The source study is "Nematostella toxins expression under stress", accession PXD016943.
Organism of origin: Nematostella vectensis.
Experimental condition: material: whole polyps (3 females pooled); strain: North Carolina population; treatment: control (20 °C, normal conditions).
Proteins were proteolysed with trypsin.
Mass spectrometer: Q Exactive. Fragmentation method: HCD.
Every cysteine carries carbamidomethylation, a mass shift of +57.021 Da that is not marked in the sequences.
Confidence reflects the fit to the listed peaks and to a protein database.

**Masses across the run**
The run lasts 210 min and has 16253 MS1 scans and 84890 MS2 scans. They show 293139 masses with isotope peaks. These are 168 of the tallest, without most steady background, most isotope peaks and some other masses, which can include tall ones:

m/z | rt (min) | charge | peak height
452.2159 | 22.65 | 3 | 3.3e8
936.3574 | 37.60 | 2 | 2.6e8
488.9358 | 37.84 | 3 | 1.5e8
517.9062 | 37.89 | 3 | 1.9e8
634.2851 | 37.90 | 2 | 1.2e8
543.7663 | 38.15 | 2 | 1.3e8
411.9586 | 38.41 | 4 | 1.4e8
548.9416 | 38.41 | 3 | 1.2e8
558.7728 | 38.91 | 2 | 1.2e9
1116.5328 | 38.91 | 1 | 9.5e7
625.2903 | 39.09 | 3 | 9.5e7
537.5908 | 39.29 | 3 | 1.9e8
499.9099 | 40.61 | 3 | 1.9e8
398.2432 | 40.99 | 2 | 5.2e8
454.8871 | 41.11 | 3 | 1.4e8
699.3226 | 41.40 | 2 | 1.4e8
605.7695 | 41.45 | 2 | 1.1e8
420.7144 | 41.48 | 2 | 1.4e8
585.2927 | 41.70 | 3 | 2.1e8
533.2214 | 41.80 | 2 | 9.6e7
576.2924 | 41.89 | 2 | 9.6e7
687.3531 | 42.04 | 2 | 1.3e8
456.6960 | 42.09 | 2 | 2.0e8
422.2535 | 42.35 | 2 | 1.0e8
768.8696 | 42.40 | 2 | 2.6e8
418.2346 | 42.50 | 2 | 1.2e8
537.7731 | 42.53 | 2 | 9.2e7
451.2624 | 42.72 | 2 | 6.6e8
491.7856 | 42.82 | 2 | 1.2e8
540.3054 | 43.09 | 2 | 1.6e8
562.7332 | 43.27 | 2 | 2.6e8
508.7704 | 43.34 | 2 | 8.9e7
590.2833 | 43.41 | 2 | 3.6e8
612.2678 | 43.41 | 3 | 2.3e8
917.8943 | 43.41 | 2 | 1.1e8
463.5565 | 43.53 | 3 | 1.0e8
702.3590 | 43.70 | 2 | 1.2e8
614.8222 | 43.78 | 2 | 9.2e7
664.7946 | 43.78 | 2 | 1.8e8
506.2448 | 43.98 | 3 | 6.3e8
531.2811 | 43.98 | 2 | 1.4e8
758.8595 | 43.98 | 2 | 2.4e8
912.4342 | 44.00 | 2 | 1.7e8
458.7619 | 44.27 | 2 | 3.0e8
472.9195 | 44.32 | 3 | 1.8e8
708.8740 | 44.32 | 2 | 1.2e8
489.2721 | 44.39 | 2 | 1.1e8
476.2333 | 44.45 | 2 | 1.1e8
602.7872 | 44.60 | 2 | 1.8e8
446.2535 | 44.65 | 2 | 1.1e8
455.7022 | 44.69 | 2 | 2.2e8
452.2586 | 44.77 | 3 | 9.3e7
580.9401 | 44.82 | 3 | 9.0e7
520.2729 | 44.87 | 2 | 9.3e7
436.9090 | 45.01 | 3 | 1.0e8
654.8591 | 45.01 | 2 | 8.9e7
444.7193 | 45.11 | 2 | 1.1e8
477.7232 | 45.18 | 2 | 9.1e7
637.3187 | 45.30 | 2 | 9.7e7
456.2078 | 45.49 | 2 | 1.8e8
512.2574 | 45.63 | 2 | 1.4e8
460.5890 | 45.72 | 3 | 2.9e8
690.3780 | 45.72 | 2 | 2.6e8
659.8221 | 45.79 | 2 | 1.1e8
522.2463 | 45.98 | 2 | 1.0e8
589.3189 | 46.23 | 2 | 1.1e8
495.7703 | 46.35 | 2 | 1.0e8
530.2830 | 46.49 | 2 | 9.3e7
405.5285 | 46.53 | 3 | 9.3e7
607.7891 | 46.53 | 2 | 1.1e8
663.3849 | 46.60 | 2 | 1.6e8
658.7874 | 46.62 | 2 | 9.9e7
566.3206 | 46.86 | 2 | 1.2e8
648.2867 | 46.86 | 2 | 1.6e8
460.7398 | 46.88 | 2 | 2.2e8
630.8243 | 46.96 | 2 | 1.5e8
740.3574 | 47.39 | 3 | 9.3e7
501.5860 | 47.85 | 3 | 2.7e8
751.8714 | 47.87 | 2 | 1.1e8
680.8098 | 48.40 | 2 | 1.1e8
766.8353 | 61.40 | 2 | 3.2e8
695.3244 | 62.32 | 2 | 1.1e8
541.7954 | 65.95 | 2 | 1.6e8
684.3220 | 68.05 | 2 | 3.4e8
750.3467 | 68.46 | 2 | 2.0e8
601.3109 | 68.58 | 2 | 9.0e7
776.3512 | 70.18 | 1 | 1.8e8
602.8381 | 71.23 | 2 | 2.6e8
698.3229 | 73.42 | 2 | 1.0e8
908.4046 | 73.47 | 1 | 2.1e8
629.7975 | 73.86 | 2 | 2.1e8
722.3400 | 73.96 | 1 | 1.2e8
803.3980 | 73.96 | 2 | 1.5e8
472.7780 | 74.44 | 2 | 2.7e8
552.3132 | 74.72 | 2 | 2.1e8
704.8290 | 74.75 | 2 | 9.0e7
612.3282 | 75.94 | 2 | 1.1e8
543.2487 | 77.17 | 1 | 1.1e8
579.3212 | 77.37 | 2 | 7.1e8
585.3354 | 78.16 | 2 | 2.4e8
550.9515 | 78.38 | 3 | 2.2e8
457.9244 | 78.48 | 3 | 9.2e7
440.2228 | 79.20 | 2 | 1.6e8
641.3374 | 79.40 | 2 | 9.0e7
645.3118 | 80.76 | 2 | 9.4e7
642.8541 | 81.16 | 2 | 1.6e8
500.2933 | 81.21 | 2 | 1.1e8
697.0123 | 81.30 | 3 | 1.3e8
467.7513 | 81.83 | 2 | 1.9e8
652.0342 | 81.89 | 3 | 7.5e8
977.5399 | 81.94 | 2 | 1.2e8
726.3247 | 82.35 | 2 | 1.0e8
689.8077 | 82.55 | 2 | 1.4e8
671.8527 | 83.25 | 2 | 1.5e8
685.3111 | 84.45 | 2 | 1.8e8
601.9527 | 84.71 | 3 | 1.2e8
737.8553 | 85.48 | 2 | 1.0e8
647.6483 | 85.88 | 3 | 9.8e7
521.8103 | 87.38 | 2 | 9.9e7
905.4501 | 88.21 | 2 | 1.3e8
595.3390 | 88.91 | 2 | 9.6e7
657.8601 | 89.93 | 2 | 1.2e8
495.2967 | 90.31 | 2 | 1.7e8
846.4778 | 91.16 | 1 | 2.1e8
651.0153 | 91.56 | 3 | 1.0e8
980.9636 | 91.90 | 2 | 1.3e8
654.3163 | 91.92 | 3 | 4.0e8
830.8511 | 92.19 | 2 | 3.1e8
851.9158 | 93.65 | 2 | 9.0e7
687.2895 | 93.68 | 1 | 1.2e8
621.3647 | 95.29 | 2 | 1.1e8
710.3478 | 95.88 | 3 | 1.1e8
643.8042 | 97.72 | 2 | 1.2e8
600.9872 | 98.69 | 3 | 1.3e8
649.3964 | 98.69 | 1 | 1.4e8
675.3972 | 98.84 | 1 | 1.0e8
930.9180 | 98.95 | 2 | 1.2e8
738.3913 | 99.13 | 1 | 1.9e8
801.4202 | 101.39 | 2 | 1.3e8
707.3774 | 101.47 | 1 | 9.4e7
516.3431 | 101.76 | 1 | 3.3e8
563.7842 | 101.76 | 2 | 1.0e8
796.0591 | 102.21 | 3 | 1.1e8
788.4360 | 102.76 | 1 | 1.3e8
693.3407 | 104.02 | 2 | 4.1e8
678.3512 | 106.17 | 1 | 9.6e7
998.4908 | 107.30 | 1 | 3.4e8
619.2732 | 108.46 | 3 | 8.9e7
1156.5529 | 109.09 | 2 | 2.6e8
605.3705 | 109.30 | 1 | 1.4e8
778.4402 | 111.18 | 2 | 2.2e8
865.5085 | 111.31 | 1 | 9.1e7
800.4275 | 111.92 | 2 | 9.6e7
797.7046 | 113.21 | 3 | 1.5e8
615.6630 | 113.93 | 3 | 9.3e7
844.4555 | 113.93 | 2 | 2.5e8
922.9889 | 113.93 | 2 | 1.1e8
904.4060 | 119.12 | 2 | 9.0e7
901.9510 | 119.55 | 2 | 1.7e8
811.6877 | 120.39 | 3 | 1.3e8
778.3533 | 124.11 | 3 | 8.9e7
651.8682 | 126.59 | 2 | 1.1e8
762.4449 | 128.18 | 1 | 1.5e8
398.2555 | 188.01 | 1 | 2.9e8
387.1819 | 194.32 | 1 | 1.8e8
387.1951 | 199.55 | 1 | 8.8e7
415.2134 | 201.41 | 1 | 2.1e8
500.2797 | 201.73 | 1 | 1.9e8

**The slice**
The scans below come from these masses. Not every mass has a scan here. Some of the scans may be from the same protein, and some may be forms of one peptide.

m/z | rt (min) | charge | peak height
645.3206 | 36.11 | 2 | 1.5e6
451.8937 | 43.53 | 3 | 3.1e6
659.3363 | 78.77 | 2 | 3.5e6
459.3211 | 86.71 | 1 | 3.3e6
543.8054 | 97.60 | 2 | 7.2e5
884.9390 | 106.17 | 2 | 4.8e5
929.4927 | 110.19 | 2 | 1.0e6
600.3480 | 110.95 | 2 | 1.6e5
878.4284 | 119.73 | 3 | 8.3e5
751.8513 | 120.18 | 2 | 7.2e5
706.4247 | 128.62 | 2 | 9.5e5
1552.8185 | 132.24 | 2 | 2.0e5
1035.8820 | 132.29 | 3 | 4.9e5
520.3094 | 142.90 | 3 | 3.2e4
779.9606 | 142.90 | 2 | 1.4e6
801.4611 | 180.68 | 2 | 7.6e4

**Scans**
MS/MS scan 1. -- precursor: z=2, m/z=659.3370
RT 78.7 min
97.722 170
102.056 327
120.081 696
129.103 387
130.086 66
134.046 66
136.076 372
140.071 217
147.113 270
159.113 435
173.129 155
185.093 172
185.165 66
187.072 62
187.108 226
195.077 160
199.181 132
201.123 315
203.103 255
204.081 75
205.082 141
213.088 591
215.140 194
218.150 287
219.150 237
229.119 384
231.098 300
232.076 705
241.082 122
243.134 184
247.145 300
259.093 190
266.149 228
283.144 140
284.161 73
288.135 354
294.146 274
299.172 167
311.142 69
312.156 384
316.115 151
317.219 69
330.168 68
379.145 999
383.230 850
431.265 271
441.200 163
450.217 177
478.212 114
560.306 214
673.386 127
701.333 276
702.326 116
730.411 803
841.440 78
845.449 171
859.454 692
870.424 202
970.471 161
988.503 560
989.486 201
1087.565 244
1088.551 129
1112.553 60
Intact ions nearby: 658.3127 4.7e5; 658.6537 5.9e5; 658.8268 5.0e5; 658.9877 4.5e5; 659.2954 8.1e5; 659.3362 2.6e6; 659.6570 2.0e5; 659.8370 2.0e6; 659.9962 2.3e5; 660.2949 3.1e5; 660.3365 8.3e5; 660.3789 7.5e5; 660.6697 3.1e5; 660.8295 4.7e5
Top candidate: ETVEEGLENVAK (confident, 99%)
Assigned peaks:
97.722 170 [?]
102.056 327 [a1]
120.081 696 [?]
129.103 387 [y1-H2O]
130.086 66 [y1-NH3]
134.046 66 [?]
136.076 372 [?]
140.071 217 [?]
147.113 270 [y1]
159.113 435 [?]
173.129 155 [?]
185.093 172 [?]
185.165 66 [?]
187.072 62 [?]
187.108 226 [?]
195.077 160 [?]
199.181 132 [?]
201.123 315 [y2-NH3]
203.103 255 [a2]
204.081 75 [?]
205.082 141 [?]
213.088 591 [b2-H2O]
215.140 194 [?]
218.150 287 [y2]
219.150 237 [?]
229.119 384 [?]
231.098 300 [b2]
232.076 705 [?]
241.082 122 [?]
243.134 184 [?]
247.145 300 [?]
259.093 190 [?]
266.149 228 [?]
283.144 140 [?]
284.161 73 [?]
288.135 354 [?]
294.146 274 [?]
299.172 167 [?]
311.142 69 [?]
312.156 384 [b3-H2O]
316.115 151 [EEG internal]
317.219 69 [y3]
330.168 68 [b3]
379.145 999 [?]
383.230 850 [?]
431.265 271 [y4]
441.200 163 [b4-H2O]
450.217 177 [?]
478.212 114 [?]
560.306 214 [y5]
673.386 127 [y6]
701.333 276 [?]
702.326 116 [?]
730.411 803 [y7]
841.440 78 [y8-H2O]
845.449 171 [?]
859.454 692 [y8]
870.424 202 [?]
970.471 161 [?]
988.503 560 [y9]
989.486 201 [?]
1087.565 244 [y10]
1088.551 129 [?]
1112.553 60 [?]

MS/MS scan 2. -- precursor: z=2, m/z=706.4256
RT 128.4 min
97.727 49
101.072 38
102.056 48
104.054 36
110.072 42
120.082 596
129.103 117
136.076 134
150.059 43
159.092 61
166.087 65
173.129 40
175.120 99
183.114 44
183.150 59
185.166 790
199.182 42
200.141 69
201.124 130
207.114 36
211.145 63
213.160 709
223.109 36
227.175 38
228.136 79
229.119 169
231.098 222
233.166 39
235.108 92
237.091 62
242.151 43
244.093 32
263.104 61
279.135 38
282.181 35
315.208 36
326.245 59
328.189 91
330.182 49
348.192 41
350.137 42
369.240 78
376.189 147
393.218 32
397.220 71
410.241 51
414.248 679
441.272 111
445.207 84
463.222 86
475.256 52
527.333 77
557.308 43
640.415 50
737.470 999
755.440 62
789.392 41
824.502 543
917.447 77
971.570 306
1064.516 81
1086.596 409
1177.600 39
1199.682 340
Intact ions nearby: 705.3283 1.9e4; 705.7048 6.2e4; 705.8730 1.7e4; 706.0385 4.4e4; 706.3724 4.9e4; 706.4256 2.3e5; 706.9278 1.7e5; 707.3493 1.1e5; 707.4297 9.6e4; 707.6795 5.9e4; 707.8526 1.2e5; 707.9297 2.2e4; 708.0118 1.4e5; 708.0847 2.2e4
Top candidate: LVLDFSPLIPAAR (confident, 99%)
Assigned peaks:
97.727 49 [?]
101.072 38 [?]
102.056 48 [?]
104.054 36 [?]
110.072 42 [?]
120.082 596 [F immonium]
129.103 117 [?]
136.076 134 [?]
150.059 43 [?]
159.092 61 [?]
166.087 65 [?]
173.129 40 [?]
175.120 99 [y1]
183.114 44 [?]
183.150 59 [PL-CO internal]
185.166 790 [a2]
199.182 42 [LI-CO internal]
200.141 69 [?]
201.124 130 [LD-CO internal]
207.114 36 [FS-CO internal]
211.145 63 [PL internal]
213.160 709 [b2]
223.109 36 [?]
227.175 38 [LI internal]
228.136 79 [?]
229.119 169 [LD internal]
231.098 222 [?]
233.166 39 [?]
235.108 92 [FS internal]
237.091 62 [?]
242.151 43 [?]
244.093 32 [?]
263.104 61 [DF internal]
279.135 38 [?]
282.181 35 [IPA internal]
315.208 36 [?]
326.245 59 [b3]
328.189 91 [VLD internal]
330.182 49 [?]
348.192 41 [?]
350.137 42 [DFS internal]
369.240 78 [y7++]
376.189 147 [LDF internal]
393.218 32 [?]
397.220 71 [y4-NH3]
410.241 51 [?]
414.248 679 [y4]
441.272 111 [b4]
445.207 84 [?]
463.222 86 [LDFS internal]
475.256 52 [VLDF internal]
527.333 77 [y5]
557.308 43 [?]
640.415 50 [y6]
737.470 999 [y7]
755.440 62 [?]
789.392 41 [?]
824.502 543 [y8]
917.447 77 [?]
971.570 306 [y9]
1064.516 81 [?]
1086.596 409 [y10]
1177.600 39 [?]
1199.682 340 [y11]

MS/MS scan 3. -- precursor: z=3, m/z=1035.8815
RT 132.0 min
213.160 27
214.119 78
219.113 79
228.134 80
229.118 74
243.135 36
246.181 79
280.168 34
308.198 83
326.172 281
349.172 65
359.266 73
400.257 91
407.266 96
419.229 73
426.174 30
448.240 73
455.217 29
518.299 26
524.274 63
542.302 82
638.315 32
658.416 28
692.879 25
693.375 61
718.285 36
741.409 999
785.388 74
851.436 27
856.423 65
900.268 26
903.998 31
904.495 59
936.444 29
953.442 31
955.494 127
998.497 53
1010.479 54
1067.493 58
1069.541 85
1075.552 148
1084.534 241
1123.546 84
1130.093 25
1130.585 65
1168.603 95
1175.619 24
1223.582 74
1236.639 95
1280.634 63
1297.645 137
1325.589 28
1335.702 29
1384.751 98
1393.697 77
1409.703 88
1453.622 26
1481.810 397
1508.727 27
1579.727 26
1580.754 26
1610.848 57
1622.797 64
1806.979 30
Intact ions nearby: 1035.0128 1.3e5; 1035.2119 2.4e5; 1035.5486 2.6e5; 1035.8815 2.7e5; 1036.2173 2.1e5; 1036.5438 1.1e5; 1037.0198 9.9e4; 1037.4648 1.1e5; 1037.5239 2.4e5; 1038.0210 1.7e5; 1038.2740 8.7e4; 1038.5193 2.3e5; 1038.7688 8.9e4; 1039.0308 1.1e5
Top candidate: VNPPSLENFAVEPVEPPLVCEQGEILVK via the M+2 peak (probable, 90%)
Assigned peaks:
213.160 27 [LV internal]
214.119 78 [b2]
219.113 79 [FA internal]
228.134 80 [?]
229.118 74 [VE internal]
243.135 36 [LE internal]
246.181 79 [y2]
280.168 34 [?]
308.198 83 [PPL internal]
326.172 281 [VEP internal]
349.172 65 [?]
359.266 73 [y3]
400.257 91 [?]
407.266 96 [PPLV internal]
419.229 73 [?]
426.174 30 [?]
448.240 73 [?]
455.217 29 [EPVE internal]
518.299 26 [?]
524.274 63 [PPSLE internal]
542.302 82 [?]
638.315 32 [PPSLEN internal]
658.416 28 [y6]
692.879 25 [y12++]
693.375 61 [y12++ isotope]
718.285 36 [?]
741.409 999 [y13++]
785.388 74 [?]
851.436 27 [b8]
856.423 65 [?]
900.268 26 [?]
903.998 31 [y16++]
904.495 59 [y16++ isotope]
936.444 29 [?]
953.442 31 [?]
955.494 127 [?]
998.497 53 [b9]
1010.479 54 [?]
1067.493 58 [?]
1069.541 85 [b10]
1075.552 148 [y9]
1084.534 241 [?]
1123.546 84 [?]
1130.093 25 [?]
1130.585 65 [?]
1168.603 95 [b11]
1175.619 24 [y21-NH3++]
1223.582 74 [?]
1236.639 95 [?]
1280.634 63 [b12-NH3]
1297.645 137 [b12]
1325.589 28 [?]
1335.702 29 [?]
1384.751 98 [y12]
1393.697 77 [?]
1409.703 88 [?]
1453.622 26 [?]
1481.810 397 [y13]
1508.727 27 [?]
1579.727 26 [?]
1580.754 26 [?]
1610.848 57 [y14]
1622.797 64 [b15]
1806.979 30 [y16]

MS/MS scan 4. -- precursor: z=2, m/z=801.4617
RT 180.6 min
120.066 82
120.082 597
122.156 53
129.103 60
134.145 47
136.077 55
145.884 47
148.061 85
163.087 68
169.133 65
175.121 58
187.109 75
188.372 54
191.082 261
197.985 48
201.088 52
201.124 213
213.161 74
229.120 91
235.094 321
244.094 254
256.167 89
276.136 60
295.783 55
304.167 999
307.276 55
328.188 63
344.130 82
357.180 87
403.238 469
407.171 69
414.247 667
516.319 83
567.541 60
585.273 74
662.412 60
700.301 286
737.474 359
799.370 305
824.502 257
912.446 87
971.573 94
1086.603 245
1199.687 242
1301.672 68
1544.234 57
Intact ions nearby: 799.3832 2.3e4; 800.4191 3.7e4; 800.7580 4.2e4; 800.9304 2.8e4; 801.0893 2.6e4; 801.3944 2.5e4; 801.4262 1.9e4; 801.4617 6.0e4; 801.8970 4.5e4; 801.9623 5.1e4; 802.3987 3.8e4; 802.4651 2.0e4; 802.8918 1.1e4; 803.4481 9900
Compared with scan 2, this peptide measures about 190.07 Da heavier. Recurring here: that scan's y1, y4, y7, y8, y9, y10 and y11. Moved by the same mass: scan 2's b2 to 403.238 (b3 here), b3 to 516.319 (b4 here).
Top candidate: (carb)-FLVLDFSPLIPAAR (probable, 90%)
Assigned peaks:
120.066 82 [?]
120.082 597 [F immonium]
122.156 53 [?]
129.103 60 [?]
134.145 47 [?]
136.077 55 [?]
145.884 47 [?]
148.061 85 [?]
163.087 68 [a1]
169.133 65 [?]
175.121 58 [y1]
187.109 75 [?]
188.372 54 [?]
191.082 261 [b1]
197.985 48 [?]
201.088 52 [?]
201.124 213 [LD-CO internal]
213.161 74 [LV internal]
229.120 91 [LD internal]
235.094 321 [?]
244.094 254 [?]
256.167 89 [?]
276.136 60 [?]
295.783 55 [?]
304.167 999 [b2]
307.276 55 [?]
328.188 63 [VLD internal]
344.130 82 [?]
357.180 87 [?]
403.238 469 [b3]
407.171 69 [?]
414.247 667 [y4]
516.319 83 [b4]
567.541 60 [?]
585.273 74 [?]
662.412 60 [?]
700.301 286 [?]
737.474 359 [y7]
799.370 305 [?]
824.502 257 [y8]
912.446 87 [?]
971.573 94 [y9]
1086.603 245 [y10]
1199.687 242 [y11]
1301.672 68 [?]
1544.234 57 [?]

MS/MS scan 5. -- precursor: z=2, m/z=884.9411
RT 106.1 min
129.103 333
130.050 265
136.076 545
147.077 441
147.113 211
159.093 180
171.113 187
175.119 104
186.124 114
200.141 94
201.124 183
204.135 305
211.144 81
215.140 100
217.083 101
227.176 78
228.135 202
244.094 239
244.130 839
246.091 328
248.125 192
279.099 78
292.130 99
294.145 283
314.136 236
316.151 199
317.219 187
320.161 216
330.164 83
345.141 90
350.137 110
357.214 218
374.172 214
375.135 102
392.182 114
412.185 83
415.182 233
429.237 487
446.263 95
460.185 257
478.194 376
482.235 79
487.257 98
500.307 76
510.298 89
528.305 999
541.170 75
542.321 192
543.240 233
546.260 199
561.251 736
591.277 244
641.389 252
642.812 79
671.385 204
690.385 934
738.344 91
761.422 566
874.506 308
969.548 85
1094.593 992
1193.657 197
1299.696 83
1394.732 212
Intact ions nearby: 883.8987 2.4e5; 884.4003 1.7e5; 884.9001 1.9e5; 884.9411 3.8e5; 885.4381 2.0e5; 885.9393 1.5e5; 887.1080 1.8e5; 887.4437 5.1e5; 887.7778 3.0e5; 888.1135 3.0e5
Top candidate: MNEGGSVGYIAPFEIGK (confident, 99%)
Assigned peaks:
129.103 333 [y1-H2O]
130.050 265 [?]
136.076 545 [Y immonium]
147.077 441 [?]
147.113 211 [y1]
159.093 180 [?]
171.113 187 [?]
175.119 104 [?]
186.124 114 [y2-H2O]
200.141 94 [?]
201.124 183 [?]
204.135 305 [y2]
211.144 81 [?]
215.140 100 [?]
217.083 101 [?]
227.176 78 [?]
228.135 202 [?]
244.094 239 [EGG internal]
244.130 839 [GSV internal]
246.091 328 [b2]
248.125 192 [?]
279.099 78 [?]
292.130 99 [?]
294.145 283 [?]
314.136 236 [?]
316.151 199 [?]
317.219 187 [y3]
320.161 216 [VGY internal]
330.164 83 [?]
345.141 90 [?]
350.137 110 [?]
357.214 218 [?]
374.172 214 [PFE internal]
375.135 102 [b3]
392.182 114 [?]
412.185 83 [?]
415.182 233 [?]
429.237 487 [y4-NH3]
446.263 95 [y4]
460.185 257 [?]
478.194 376 [?]
482.235 79 [?]
487.257 98 [PFEI internal]
500.307 76 [?]
510.298 89 [?]
528.305 999 [?]
541.170 75 [?]
542.321 192 [?]
543.240 233 [?]
546.260 199 [?]
561.251 736 [?]
591.277 244 [?]
641.389 252 [?]
642.812 79 [?]
671.385 204 [?]
690.385 934 [y6]
738.344 91 [?]
761.422 566 [y7]
874.506 308 [y8]
969.548 85 [?]
1094.593 992 [y10]
1193.657 197 [y11]
1299.696 83 [?]
1394.732 212 [y14]

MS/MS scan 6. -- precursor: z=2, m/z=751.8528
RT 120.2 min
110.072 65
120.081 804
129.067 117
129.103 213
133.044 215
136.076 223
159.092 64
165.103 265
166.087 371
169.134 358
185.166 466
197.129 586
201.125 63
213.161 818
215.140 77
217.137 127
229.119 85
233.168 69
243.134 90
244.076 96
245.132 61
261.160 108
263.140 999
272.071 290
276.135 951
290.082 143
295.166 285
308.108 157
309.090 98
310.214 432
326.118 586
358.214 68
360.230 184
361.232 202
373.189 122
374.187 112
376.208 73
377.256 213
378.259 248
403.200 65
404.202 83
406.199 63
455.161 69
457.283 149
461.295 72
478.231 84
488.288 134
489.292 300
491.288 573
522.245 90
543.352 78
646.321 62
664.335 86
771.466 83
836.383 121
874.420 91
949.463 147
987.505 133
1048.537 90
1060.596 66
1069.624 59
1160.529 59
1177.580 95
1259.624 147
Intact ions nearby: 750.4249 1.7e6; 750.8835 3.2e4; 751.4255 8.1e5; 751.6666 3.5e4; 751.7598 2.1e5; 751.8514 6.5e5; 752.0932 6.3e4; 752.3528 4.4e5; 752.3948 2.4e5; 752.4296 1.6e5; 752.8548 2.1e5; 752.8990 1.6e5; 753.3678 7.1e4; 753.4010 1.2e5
Top candidate: SDKFSVGDIVECF (confident, 99%)
Assigned peaks:
110.072 65 [?]
120.081 804 [F immonium]
129.067 117 [?]
129.103 213 [?]
133.044 215 [C(cam) immonium]
136.076 223 [?]
159.092 64 [?]
165.103 265 [?]
166.087 371 [y1]
169.134 358 [?]
185.166 466 [?]
197.129 586 [?]
201.125 63 [?]
213.161 818 [?]
215.140 77 [?]
217.137 127 [?]
229.119 85 [?]
233.168 69 [?]
243.134 90 [?]
244.076 96 [?]
245.132 61 [?]
261.160 108 [?]
263.140 999 [?]
272.071 290 [?]
276.135 951 [?]
290.082 143 [?]
295.166 285 [?]
308.108 157 [y2-H2O]
309.090 98 [?]
310.214 432 [?]
326.118 586 [y2]
358.214 68 [?]
360.230 184 [?]
361.232 202 [?]
373.189 122 [?]
374.187 112 [?]
376.208 73 [?]
377.256 213 [?]
378.259 248 [?]
403.200 65 [?]
404.202 83 [?]
406.199 63 [?]
455.161 69 [y3]
457.283 149 [?]
461.295 72 [?]
478.231 84 [b4]
488.288 134 [?]
489.292 300 [?]
491.288 573 [?]
522.245 90 [?]
543.352 78 [?]
646.321 62 [b6-H2O]
664.335 86 [b6]
771.466 83 [?]
836.383 121 [b8]
874.420 91 [?]
949.463 147 [b9]
987.505 133 [?]
1048.537 90 [b10]
1060.596 66 [?]
1069.624 59 [?]
1160.529 59 [?]
1177.580 95 [b11]
1259.624 147 [?]

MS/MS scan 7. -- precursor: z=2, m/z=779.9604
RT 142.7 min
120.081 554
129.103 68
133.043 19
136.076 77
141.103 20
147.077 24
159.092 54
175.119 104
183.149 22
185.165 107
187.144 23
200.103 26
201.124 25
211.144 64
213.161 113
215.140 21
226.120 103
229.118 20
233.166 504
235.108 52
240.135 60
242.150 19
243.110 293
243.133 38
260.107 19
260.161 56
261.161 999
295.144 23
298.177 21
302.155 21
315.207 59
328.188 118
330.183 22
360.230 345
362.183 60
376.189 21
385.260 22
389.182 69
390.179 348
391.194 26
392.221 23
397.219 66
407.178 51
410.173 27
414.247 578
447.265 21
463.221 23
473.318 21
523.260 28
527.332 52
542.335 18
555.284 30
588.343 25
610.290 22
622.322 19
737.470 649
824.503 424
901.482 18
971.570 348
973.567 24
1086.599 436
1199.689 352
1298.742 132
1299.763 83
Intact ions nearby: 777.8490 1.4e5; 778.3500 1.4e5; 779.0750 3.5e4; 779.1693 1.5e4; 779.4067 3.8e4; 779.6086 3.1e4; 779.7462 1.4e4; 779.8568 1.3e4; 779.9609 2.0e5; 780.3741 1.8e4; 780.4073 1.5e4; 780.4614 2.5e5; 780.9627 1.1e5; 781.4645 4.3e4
Compared with scan 4, the neutral mass is about 43.00 Da lighter. The peaks in common include that scan's y1, y4, y7, y8, y9, y10 and y11. Shifted by that mass: that scan's b2 to 261.161, b3 to 360.230, b4 to 473.318.
Top candidate: FLVLDFSPLIPAAR (confident, 99%)
Assigned peaks:
120.081 554 [F immonium]
129.103 68 [?]
133.043 19 [?]
136.076 77 [?]
141.103 20 [?]
147.077 24 [?]
159.092 54 [?]
175.119 104 [y1]
183.149 22 [PL-CO internal]
185.165 107 [LV-CO internal]
187.144 23 [?]
200.103 26 [?]
201.124 25 [LD-CO internal]
211.144 64 [PL internal]
213.161 113 [LV internal]
215.140 21 [?]
226.120 103 [?]
229.118 20 [LD internal]
233.166 504 [a2]
235.108 52 [FS internal]
240.135 60 [PAA internal]
242.150 19 [?]
243.110 293 [?]
243.133 38 [?]
260.107 19 [?]
260.161 56 [?]
261.161 999 [b2]
295.144 23 [?]
298.177 21 [SPL internal]
302.155 21 [?]
315.207 59 [?]
328.188 118 [VLD internal]
330.183 22 [?]
360.230 345 [b3]
362.183 60 [?]
376.189 21 [LDF internal]
385.260 22 [?]
389.182 69 [?]
390.179 348 [?]
391.194 26 [?]
392.221 23 [?]
397.219 66 [y4-NH3]
407.178 51 [?]
410.173 27 [?]
414.247 578 [y4]
447.265 21 [?]
463.221 23 [LDFS internal]
473.318 21 [b4]
523.260 28 [?]
527.332 52 [y5]
542.335 18 [?]
555.284 30 [?]
588.343 25 [b5]
610.290 22 [?]
622.322 19 [?]
737.470 649 [y7]
824.503 424 [y8]
901.482 18 [b8-H2O]
971.570 348 [y9]
973.567 24 [?]
1086.599 436 [y10]
1199.689 352 [y11]
1298.742 132 [y12]
1299.763 83 [?]

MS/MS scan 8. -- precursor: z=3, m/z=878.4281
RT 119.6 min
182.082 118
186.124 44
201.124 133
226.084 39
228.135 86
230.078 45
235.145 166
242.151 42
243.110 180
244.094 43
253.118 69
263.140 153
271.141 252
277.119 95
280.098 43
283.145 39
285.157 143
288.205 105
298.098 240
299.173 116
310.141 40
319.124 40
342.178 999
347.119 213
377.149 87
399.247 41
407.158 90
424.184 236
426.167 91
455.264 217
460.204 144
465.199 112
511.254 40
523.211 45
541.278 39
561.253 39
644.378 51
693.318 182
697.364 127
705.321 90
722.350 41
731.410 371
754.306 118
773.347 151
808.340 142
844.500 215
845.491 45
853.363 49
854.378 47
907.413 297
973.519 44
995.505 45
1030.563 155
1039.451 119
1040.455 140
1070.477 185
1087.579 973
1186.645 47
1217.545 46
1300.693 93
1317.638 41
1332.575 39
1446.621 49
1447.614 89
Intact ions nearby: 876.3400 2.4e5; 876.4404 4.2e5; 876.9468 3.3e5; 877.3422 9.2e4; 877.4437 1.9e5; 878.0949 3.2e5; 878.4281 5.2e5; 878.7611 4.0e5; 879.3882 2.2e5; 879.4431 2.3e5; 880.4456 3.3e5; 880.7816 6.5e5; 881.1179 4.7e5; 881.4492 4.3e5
Top candidate: HCPQGIDVYFDNVGGEISNEIIR via the M+1 peak (confident, 99%)
Assigned peaks:
182.082 118 [?]
186.124 44 [?]
201.124 133 [?]
226.084 39 [GGE-H2O internal]
228.135 86 [?]
230.078 45 [?]
235.145 166 [?]
242.151 42 [?]
243.110 180 [?]
244.094 43 [GGE internal]
253.118 69 [?]
263.140 153 [?]
271.141 252 [NVG internal]
277.119 95 [?]
280.098 43 [?]
283.145 39 [?]
285.157 143 [?]
288.205 105 [y2]
298.098 240 [b2]
299.173 116 [QGI internal]
310.141 40 [?]
319.124 40 [?]
342.178 999 [?]
347.119 213 [?]
377.149 87 [FDN internal]
399.247 41 [?]
407.158 90 [?]
424.184 236 [?]
426.167 91 [YFD internal]
455.264 217 [?]
460.204 144 [?]
465.199 112 [?]
511.254 40 [PQGID internal]
523.211 45 [b4]
541.278 39 [?]
561.253 39 [?]
644.378 51 [y5]
693.318 182 [b6]
697.364 127 [?]
705.321 90 [?]
722.350 41 [?]
731.410 371 [y6]
754.306 118 [?]
773.347 151 [b13++]
808.340 142 [b7]
844.500 215 [y7]
845.491 45 [?]
853.363 49 [?]
854.378 47 [?]
907.413 297 [b8]
973.519 44 [?]
995.505 45 [?]
1030.563 155 [y9]
1039.451 119 [?]
1040.455 140 [?]
1070.477 185 [b9]
1087.579 973 [y10]
1186.645 47 [y11]
1217.545 46 [b10]
1300.693 93 [y12]
1317.638 41 [?]
1332.575 39 [b11]
1446.621 49 [b12]
1447.614 89 [b12 isotope]

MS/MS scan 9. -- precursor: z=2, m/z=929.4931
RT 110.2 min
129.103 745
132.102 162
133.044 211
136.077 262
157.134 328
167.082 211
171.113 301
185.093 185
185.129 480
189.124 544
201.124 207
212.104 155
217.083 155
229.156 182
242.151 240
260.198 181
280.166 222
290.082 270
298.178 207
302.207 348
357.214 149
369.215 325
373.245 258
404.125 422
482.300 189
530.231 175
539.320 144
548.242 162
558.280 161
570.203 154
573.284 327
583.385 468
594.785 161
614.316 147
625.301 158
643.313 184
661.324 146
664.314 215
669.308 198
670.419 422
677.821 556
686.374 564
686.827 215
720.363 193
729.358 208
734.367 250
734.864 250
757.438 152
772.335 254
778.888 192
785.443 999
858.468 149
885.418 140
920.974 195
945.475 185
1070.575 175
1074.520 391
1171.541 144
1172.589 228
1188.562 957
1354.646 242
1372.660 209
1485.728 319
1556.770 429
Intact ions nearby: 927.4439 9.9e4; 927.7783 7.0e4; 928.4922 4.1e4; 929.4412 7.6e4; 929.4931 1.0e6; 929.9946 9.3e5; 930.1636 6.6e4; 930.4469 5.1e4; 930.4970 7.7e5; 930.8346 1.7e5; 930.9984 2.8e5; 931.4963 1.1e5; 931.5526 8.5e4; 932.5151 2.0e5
Top candidate: KVESEIVCENPSLALGL (confident, 99%)
Assigned peaks:
129.103 745 [?]
132.102 162 [y1]
133.044 211 [C(cam) immonium]
136.077 262 [?]
157.134 328 [LA-CO internal]
167.082 211 [PS-H2O internal]
171.113 301 [y2-H2O]
185.093 185 [PS internal]
185.129 480 [LA internal]
189.124 544 [y2]
201.124 207 [SL internal]
212.104 155 [NP internal]
217.083 155 [ES internal]
229.156 182 [?]
242.151 240 [ALG internal]
260.198 181 [?]
280.166 222 [PSL-H2O internal]
290.082 270 [CE internal]
298.178 207 [PSL internal]
302.207 348 [y3]
357.214 149 [b3]
369.215 325 [PSLA internal]
373.245 258 [y4]
404.125 422 [CEN internal]
482.300 189 [PSLAL internal]
530.231 175 [?]
539.320 144 [PSLALG internal]
548.242 162 [?]
558.280 161 [?]
570.203 154 [?]
573.284 327 [b5]
583.385 468 [?]
594.785 161 [b10++]
614.316 147 [?]
625.301 158 [?]
643.313 184 [b11++]
661.324 146 [?]
664.314 215 [?]
669.308 198 [?]
670.419 422 [y7]
677.821 556 [b12-H2O++]
686.374 564 [b6]
686.827 215 [b12++]
720.363 193 [?]
729.358 208 [?]
734.367 250 [b13-H2O++]
734.864 250 [b13-H2O++ isotope]
757.438 152 [?]
772.335 254 [?]
778.888 192 [b14++]
785.443 999 [b7]
858.468 149 [?]
885.418 140 [?]
920.974 195 [parent-NH3++]
945.475 185 [b8]
1070.575 175 [?]
1074.520 391 [b9]
1171.541 144 [b10-NH3]
1172.589 228 [?]
1188.562 957 [b10]
1354.646 242 [b12-H2O]
1372.660 209 [?]
1485.728 319 [b13]
1556.770 429 [b14]

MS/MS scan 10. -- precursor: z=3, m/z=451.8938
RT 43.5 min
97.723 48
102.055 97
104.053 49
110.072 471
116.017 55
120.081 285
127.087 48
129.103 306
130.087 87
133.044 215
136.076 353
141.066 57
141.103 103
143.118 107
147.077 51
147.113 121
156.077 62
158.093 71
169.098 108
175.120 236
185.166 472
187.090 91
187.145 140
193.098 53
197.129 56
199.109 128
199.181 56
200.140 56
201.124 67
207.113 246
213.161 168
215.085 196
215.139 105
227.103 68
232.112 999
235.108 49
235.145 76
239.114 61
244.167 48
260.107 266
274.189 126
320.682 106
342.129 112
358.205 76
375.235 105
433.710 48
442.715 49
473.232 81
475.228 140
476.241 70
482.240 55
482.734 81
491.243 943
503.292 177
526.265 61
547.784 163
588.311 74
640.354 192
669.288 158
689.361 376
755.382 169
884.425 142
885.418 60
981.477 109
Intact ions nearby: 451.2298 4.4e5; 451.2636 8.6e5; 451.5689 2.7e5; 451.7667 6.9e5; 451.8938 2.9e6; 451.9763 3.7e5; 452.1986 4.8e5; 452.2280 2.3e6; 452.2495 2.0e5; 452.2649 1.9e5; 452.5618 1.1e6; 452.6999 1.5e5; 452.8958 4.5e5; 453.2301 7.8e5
Top candidate: CVLPEDHQSLR (confident, 99%)
Assigned peaks:
97.723 48 [?]
102.055 97 [E immonium]
104.053 49 [?]
110.072 471 [H immonium]
116.017 55 [?]
120.081 285 [?]
127.087 48 [?]
129.103 306 [?]
130.087 87 [?]
133.044 215 [a1]
136.076 353 [?]
141.066 57 [?]
141.103 103 [?]
143.118 107 [?]
147.077 51 [?]
147.113 121 [?]
156.077 62 [?]
158.093 71 [y1-NH3]
169.098 108 [?]
175.120 236 [y1]
185.166 472 [VL-CO internal]
187.090 91 [?]
187.145 140 [?]
193.098 53 [?]
197.129 56 [?]
199.109 128 [PE-CO internal]
199.181 56 [?]
200.140 56 [?]
201.124 67 [SL internal]
207.113 246 [?]
213.161 168 [VL internal]
215.085 196 [?]
215.139 105 [?]
227.103 68 [PE internal]
232.112 999 [a2]
235.108 49 [?]
235.145 76 [?]
239.114 61 [?]
244.167 48 [?]
260.107 266 [b2]
274.189 126 [?]
320.682 106 [y5++]
342.129 112 [PED internal]
358.205 76 [?]
375.235 105 [y3]
433.710 48 [y7-H2O++]
442.715 49 [y7++]
473.232 81 [?]
475.228 140 [?]
476.241 70 [?]
482.240 55 [y8-H2O++]
482.734 81 [y8-NH3++]
491.243 943 [y8++]
503.292 177 [y4]
526.265 61 [?]
547.784 163 [y9++]
588.311 74 [y10-H2O++]
640.354 192 [y5]
669.288 158 [?]
689.361 376 [?]
755.382 169 [y6]
884.425 142 [y7]
885.418 60 [?]
981.477 109 [y8]

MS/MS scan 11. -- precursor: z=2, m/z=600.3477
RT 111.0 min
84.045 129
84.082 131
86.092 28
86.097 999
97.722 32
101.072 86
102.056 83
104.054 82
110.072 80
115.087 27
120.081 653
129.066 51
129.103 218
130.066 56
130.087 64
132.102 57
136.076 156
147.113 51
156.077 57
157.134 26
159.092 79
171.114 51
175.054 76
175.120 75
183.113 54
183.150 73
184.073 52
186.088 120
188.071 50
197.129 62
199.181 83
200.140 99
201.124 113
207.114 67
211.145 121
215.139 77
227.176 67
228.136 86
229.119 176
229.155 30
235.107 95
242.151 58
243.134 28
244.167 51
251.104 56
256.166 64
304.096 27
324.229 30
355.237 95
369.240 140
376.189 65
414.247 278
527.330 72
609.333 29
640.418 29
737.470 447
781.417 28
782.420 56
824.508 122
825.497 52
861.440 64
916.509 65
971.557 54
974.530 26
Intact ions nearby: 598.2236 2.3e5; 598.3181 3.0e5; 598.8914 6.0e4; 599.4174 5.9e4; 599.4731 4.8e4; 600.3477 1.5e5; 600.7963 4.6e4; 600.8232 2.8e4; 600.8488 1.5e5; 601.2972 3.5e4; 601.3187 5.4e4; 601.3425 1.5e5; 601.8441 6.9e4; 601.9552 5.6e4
Compared with scan 2, this peptide measures about 212.16 Da lighter. Shared peaks include scan 2's y1, y4, y5, y6, y7, y7++ and y8. Shifted by that mass: scan 2's b4 to 229.119 (b2 here).
Top candidate: LDFSPLIPAAR (confident, 99%)
Assigned peaks:
84.045 129 [?]
84.082 131 [?]
86.092 28 [?]
86.097 999 [L/I immonium]
97.722 32 [?]
101.072 86 [?]
102.056 83 [?]
104.054 82 [?]
110.072 80 [?]
115.087 27 [?]
120.081 653 [F immonium]
129.066 51 [?]
129.103 218 [?]
130.066 56 [?]
130.087 64 [?]
132.102 57 [?]
136.076 156 [?]
147.113 51 [?]
156.077 57 [?]
157.134 26 [?]
159.092 79 [?]
171.114 51 [?]
175.054 76 [?]
175.120 75 [y1]
183.113 54 [?]
183.150 73 [PL-CO internal]
184.073 52 [?]
186.088 120 [?]
188.071 50 [?]
197.129 62 [?]
199.181 83 [LI-CO internal]
200.140 99 [?]
201.124 113 [a2]
207.114 67 [FS-CO internal]
211.145 121 [PL internal]
215.139 77 [?]
227.176 67 [LI internal]
228.136 86 [?]
229.119 176 [b2]
229.155 30 [?]
235.107 95 [FS internal]
242.151 58 [?]
243.134 28 [?]
244.167 51 [?]
251.104 56 [?]
256.166 64 [?]
304.096 27 [?]
324.229 30 [PLI internal]
355.237 95 [?]
369.240 140 [y7++]
376.189 65 [b3]
414.247 278 [y4]
527.330 72 [y5]
609.333 29 [?]
640.418 29 [y6]
737.470 447 [y7]
781.417 28 [?]
782.420 56 [?]
824.508 122 [y8]
825.497 52 [?]
861.440 64 [?]
916.509 65 [?]
971.557 54 [?]
974.530 26 [?]

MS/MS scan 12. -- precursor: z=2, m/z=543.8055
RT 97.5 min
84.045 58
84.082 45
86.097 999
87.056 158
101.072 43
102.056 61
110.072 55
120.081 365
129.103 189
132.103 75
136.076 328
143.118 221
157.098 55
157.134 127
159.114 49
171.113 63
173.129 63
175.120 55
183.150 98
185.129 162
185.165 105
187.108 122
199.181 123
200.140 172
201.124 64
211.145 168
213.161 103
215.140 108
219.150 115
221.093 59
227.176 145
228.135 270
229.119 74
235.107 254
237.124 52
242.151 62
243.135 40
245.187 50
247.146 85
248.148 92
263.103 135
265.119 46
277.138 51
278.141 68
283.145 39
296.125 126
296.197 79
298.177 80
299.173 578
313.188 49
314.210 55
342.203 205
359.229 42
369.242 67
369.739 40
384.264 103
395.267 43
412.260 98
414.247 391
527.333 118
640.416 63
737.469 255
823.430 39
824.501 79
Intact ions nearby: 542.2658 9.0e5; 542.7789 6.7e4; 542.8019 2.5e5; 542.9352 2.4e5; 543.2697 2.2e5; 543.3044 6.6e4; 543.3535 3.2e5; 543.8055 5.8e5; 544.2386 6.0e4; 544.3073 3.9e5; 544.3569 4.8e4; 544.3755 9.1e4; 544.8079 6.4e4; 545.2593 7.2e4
Against scan 11, the neutral mass is about 113.08 Da lighter. Recurring here: that scan's y1, y4, y5, y6, y7, y7++ and y8. Shifted by that mass: scan 11's b3 to 263.103 (b2 here).
Top candidate: DFSPLIPAAR (confident, 99%)
Assigned peaks:
84.045 58 [?]
84.082 45 [?]
86.097 999 [L/I immonium]
87.056 158 [?]
101.072 43 [?]
102.056 61 [?]
110.072 55 [?]
120.081 365 [F immonium]
129.103 189 [?]
132.103 75 [?]
136.076 328 [?]
143.118 221 [?]
157.098 55 [?]
157.134 127 [?]
159.114 49 [?]
171.113 63 [?]
173.129 63 [?]
175.120 55 [y1]
183.150 98 [?]
185.129 162 [?]
185.165 105 [?]
187.108 122 [?]
199.181 123 [?]
200.140 172 [?]
201.124 64 [?]
211.145 168 [?]
213.161 103 [?]
215.140 108 [?]
219.150 115 [?]
221.093 59 [?]
227.176 145 [?]
228.135 270 [?]
229.119 74 [?]
235.107 254 [a2]
237.124 52 [?]
242.151 62 [?]
243.135 40 [?]
245.187 50 [?]
247.146 85 [?]
248.148 92 [?]
263.103 135 [b2]
265.119 46 [?]
277.138 51 [?]
278.141 68 [?]
283.145 39 [?]
296.125 126 [?]
296.197 79 [?]
298.177 80 [SPL internal]
299.173 578 [?]
313.188 49 [?]
314.210 55 [?]
342.203 205 [?]
359.229 42 [?]
369.242 67 [y7++]
369.739 40 [?]
384.264 103 [?]
395.267 43 [LIPA internal]
412.260 98 [?]
414.247 391 [y4]
527.333 118 [y5]
640.416 63 [y6]
737.469 255 [y7]
823.430 39 [b8-H2O]
824.501 79 [y8]

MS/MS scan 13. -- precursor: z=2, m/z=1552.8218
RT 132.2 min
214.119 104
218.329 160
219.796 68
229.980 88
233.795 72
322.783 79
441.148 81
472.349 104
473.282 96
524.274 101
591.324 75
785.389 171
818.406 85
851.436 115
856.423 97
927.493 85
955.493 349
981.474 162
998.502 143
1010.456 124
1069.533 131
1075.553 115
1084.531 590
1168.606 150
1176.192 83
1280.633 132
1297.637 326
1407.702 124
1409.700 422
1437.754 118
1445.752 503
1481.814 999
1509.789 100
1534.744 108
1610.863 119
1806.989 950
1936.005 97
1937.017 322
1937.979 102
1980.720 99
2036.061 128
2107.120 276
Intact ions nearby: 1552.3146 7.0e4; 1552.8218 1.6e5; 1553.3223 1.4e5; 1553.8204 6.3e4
Top candidate: VNPPSLENFAVEPVEPPLVCEQGEILVK via the M+1 peak (probable, 90%)
Assigned peaks:
214.119 104 [b2]
218.329 160 [?]
219.796 68 [?]
229.980 88 [?]
233.795 72 [?]
322.783 79 [?]
441.148 81 [?]
472.349 104 [y4]
473.282 96 [?]
524.274 101 [PPSLE internal]
591.324 75 [b6-NH3]
785.389 171 [?]
818.406 85 [?]
851.436 115 [b8]
856.423 97 [?]
927.493 85 [?]
955.493 349 [?]
981.474 162 [b9-NH3]
998.502 143 [b9]
1010.456 124 [?]
1069.533 131 [b10]
1075.553 115 [y9]
1084.531 590 [?]
1168.606 150 [b11]
1176.192 83 [?]
1280.633 132 [b12-NH3]
1297.637 326 [b12]
1407.702 124 [?]
1409.700 422 [?]
1437.754 118 [?]
1445.752 503 [y26++]
1481.814 999 [y13]
1509.789 100 [?]
1534.744 108 [?]
1610.863 119 [y14]
1806.989 950 [y16]
1936.005 97 [y17]
1937.017 322 [y17 isotope]
1937.979 102 [?]
1980.720 99 [?]
2036.061 128 [?]
2107.120 276 [?]

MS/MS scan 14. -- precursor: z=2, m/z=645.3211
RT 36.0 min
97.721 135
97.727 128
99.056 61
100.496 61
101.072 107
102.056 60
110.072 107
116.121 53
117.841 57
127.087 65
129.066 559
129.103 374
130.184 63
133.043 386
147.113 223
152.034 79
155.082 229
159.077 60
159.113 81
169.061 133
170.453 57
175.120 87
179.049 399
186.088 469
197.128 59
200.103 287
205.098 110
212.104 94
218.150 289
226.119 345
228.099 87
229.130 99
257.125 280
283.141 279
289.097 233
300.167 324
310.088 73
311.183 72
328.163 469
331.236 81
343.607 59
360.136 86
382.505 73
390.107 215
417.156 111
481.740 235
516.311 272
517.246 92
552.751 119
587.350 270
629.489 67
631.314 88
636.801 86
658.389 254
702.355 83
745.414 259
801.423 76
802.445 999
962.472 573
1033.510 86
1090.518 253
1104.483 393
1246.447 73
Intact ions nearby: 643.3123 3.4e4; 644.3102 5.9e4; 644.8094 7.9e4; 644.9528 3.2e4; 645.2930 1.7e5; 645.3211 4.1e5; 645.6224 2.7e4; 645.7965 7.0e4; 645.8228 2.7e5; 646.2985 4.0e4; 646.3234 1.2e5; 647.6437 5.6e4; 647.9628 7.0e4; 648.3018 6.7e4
Top candidate: GAAGACGSAAGQIAK (confident, 99%)
Assigned peaks:
97.721 135 [?]
97.727 128 [?]
99.056 61 [?]
100.496 61 [?]
101.072 107 [a2]
102.056 60 [?]
110.072 107 [?]
116.121 53 [?]
117.841 57 [?]
127.087 65 [?]
129.066 559 [b2]
129.103 374 [y1-H2O]
130.184 63 [?]
133.043 386 [C(cam) immonium]
147.113 223 [y1]
152.034 79 [?]
155.082 229 [?]
159.077 60 [SA internal]
159.113 81 [?]
169.061 133 [?]
170.453 57 [?]
175.120 87 [?]
179.049 399 [?]
186.088 469 [GQ internal]
197.128 59 [?]
200.103 287 [b3]
205.098 110 [?]
212.104 94 [?]
218.150 289 [y2]
226.119 345 [?]
228.099 87 [?]
229.130 99 [a4]
257.125 280 [b4]
283.141 279 [?]
289.097 233 [GAC internal]
300.167 324 [a5]
310.088 73 [?]
311.183 72 [?]
328.163 469 [b5]
331.236 81 [y3]
343.607 59 [?]
360.136 86 [AGAC internal]
382.505 73 [?]
390.107 215 [?]
417.156 111 [?]
481.740 235 [y10++]
516.311 272 [y5]
517.246 92 [?]
552.751 119 [?]
587.350 270 [y6]
629.489 67 [?]
631.314 88 [?]
636.801 86 [parent-NH3++]
658.389 254 [y7]
702.355 83 [?]
745.414 259 [y8]
801.423 76 [?]
802.445 999 [y9]
962.472 573 [y10]
1033.510 86 [y11]
1090.518 253 [y12]
1104.483 393 [?]
1246.447 73 [?]

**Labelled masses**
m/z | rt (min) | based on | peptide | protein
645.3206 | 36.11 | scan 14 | GAAGACGSAAGQIAK | 15-oxoprostaglandin 13-reductase (A7S3A7)
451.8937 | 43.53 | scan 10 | CVLPEDHQSLR | 15-oxoprostaglandin 13-reductase (A7S3A7)
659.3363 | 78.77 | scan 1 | ETVEEGLENVAK | 15-oxoprostaglandin 13-reductase (A7S3A7)
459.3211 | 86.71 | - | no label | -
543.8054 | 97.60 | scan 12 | DFSPLIPAAR | 15-oxoprostaglandin 13-reductase (A7S3A7)
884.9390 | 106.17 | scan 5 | MNEGGSVGYIAPFEIGK | 15-oxoprostaglandin 13-reductase (A7S3A7)
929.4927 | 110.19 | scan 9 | KVESEIVCENPSLALGL | 15-oxoprostaglandin 13-reductase (A7S3A7)
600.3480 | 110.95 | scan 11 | LDFSPLIPAAR | 15-oxoprostaglandin 13-reductase (A7S3A7)
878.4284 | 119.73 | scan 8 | HCPQGIDVYFDNVGGEISNEIIR via the M+1 peak | 15-oxoprostaglandin 13-reductase (A7S3A7)
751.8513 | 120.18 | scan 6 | SDKFSVGDIVECF | 15-oxoprostaglandin 13-reductase (A7S3A7)
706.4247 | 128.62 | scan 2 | LVLDFSPLIPAAR | 15-oxoprostaglandin 13-reductase (A7S3A7)
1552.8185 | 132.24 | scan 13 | VNPPSLENFAVEPVEPPLVCEQGEILVK via the M+1 peak | 15-oxoprostaglandin 13-reductase (A7S3A7)
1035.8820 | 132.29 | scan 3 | VNPPSLENFAVEPVEPPLVCEQGEILVK via the M+2 peak | 15-oxoprostaglandin 13-reductase (A7S3A7)
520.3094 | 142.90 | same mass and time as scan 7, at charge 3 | FLVLDFSPLIPAAR | 15-oxoprostaglandin 13-reductase (A7S3A7)
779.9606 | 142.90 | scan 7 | FLVLDFSPLIPAAR | 15-oxoprostaglandin 13-reductase (A7S3A7)
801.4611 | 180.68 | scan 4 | (carb)-FLVLDFSPLIPAAR | 15-oxoprostaglandin 13-reductase (A7S3A7)

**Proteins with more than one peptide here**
- Scans 1, 2, 3, 4, 5, 6, 7, 8, 9, 10, 11, 12, 13 and 14: 12 peptides of 15-oxoprostaglandin 13-reductase (NEMVEDRAFT_v1g165928, A7S3A7). These scans cover residues 18-45, 59-75, 90-102, 110-137, 167-181, 225-247, 292-305 and 321-332 of its 351 residues.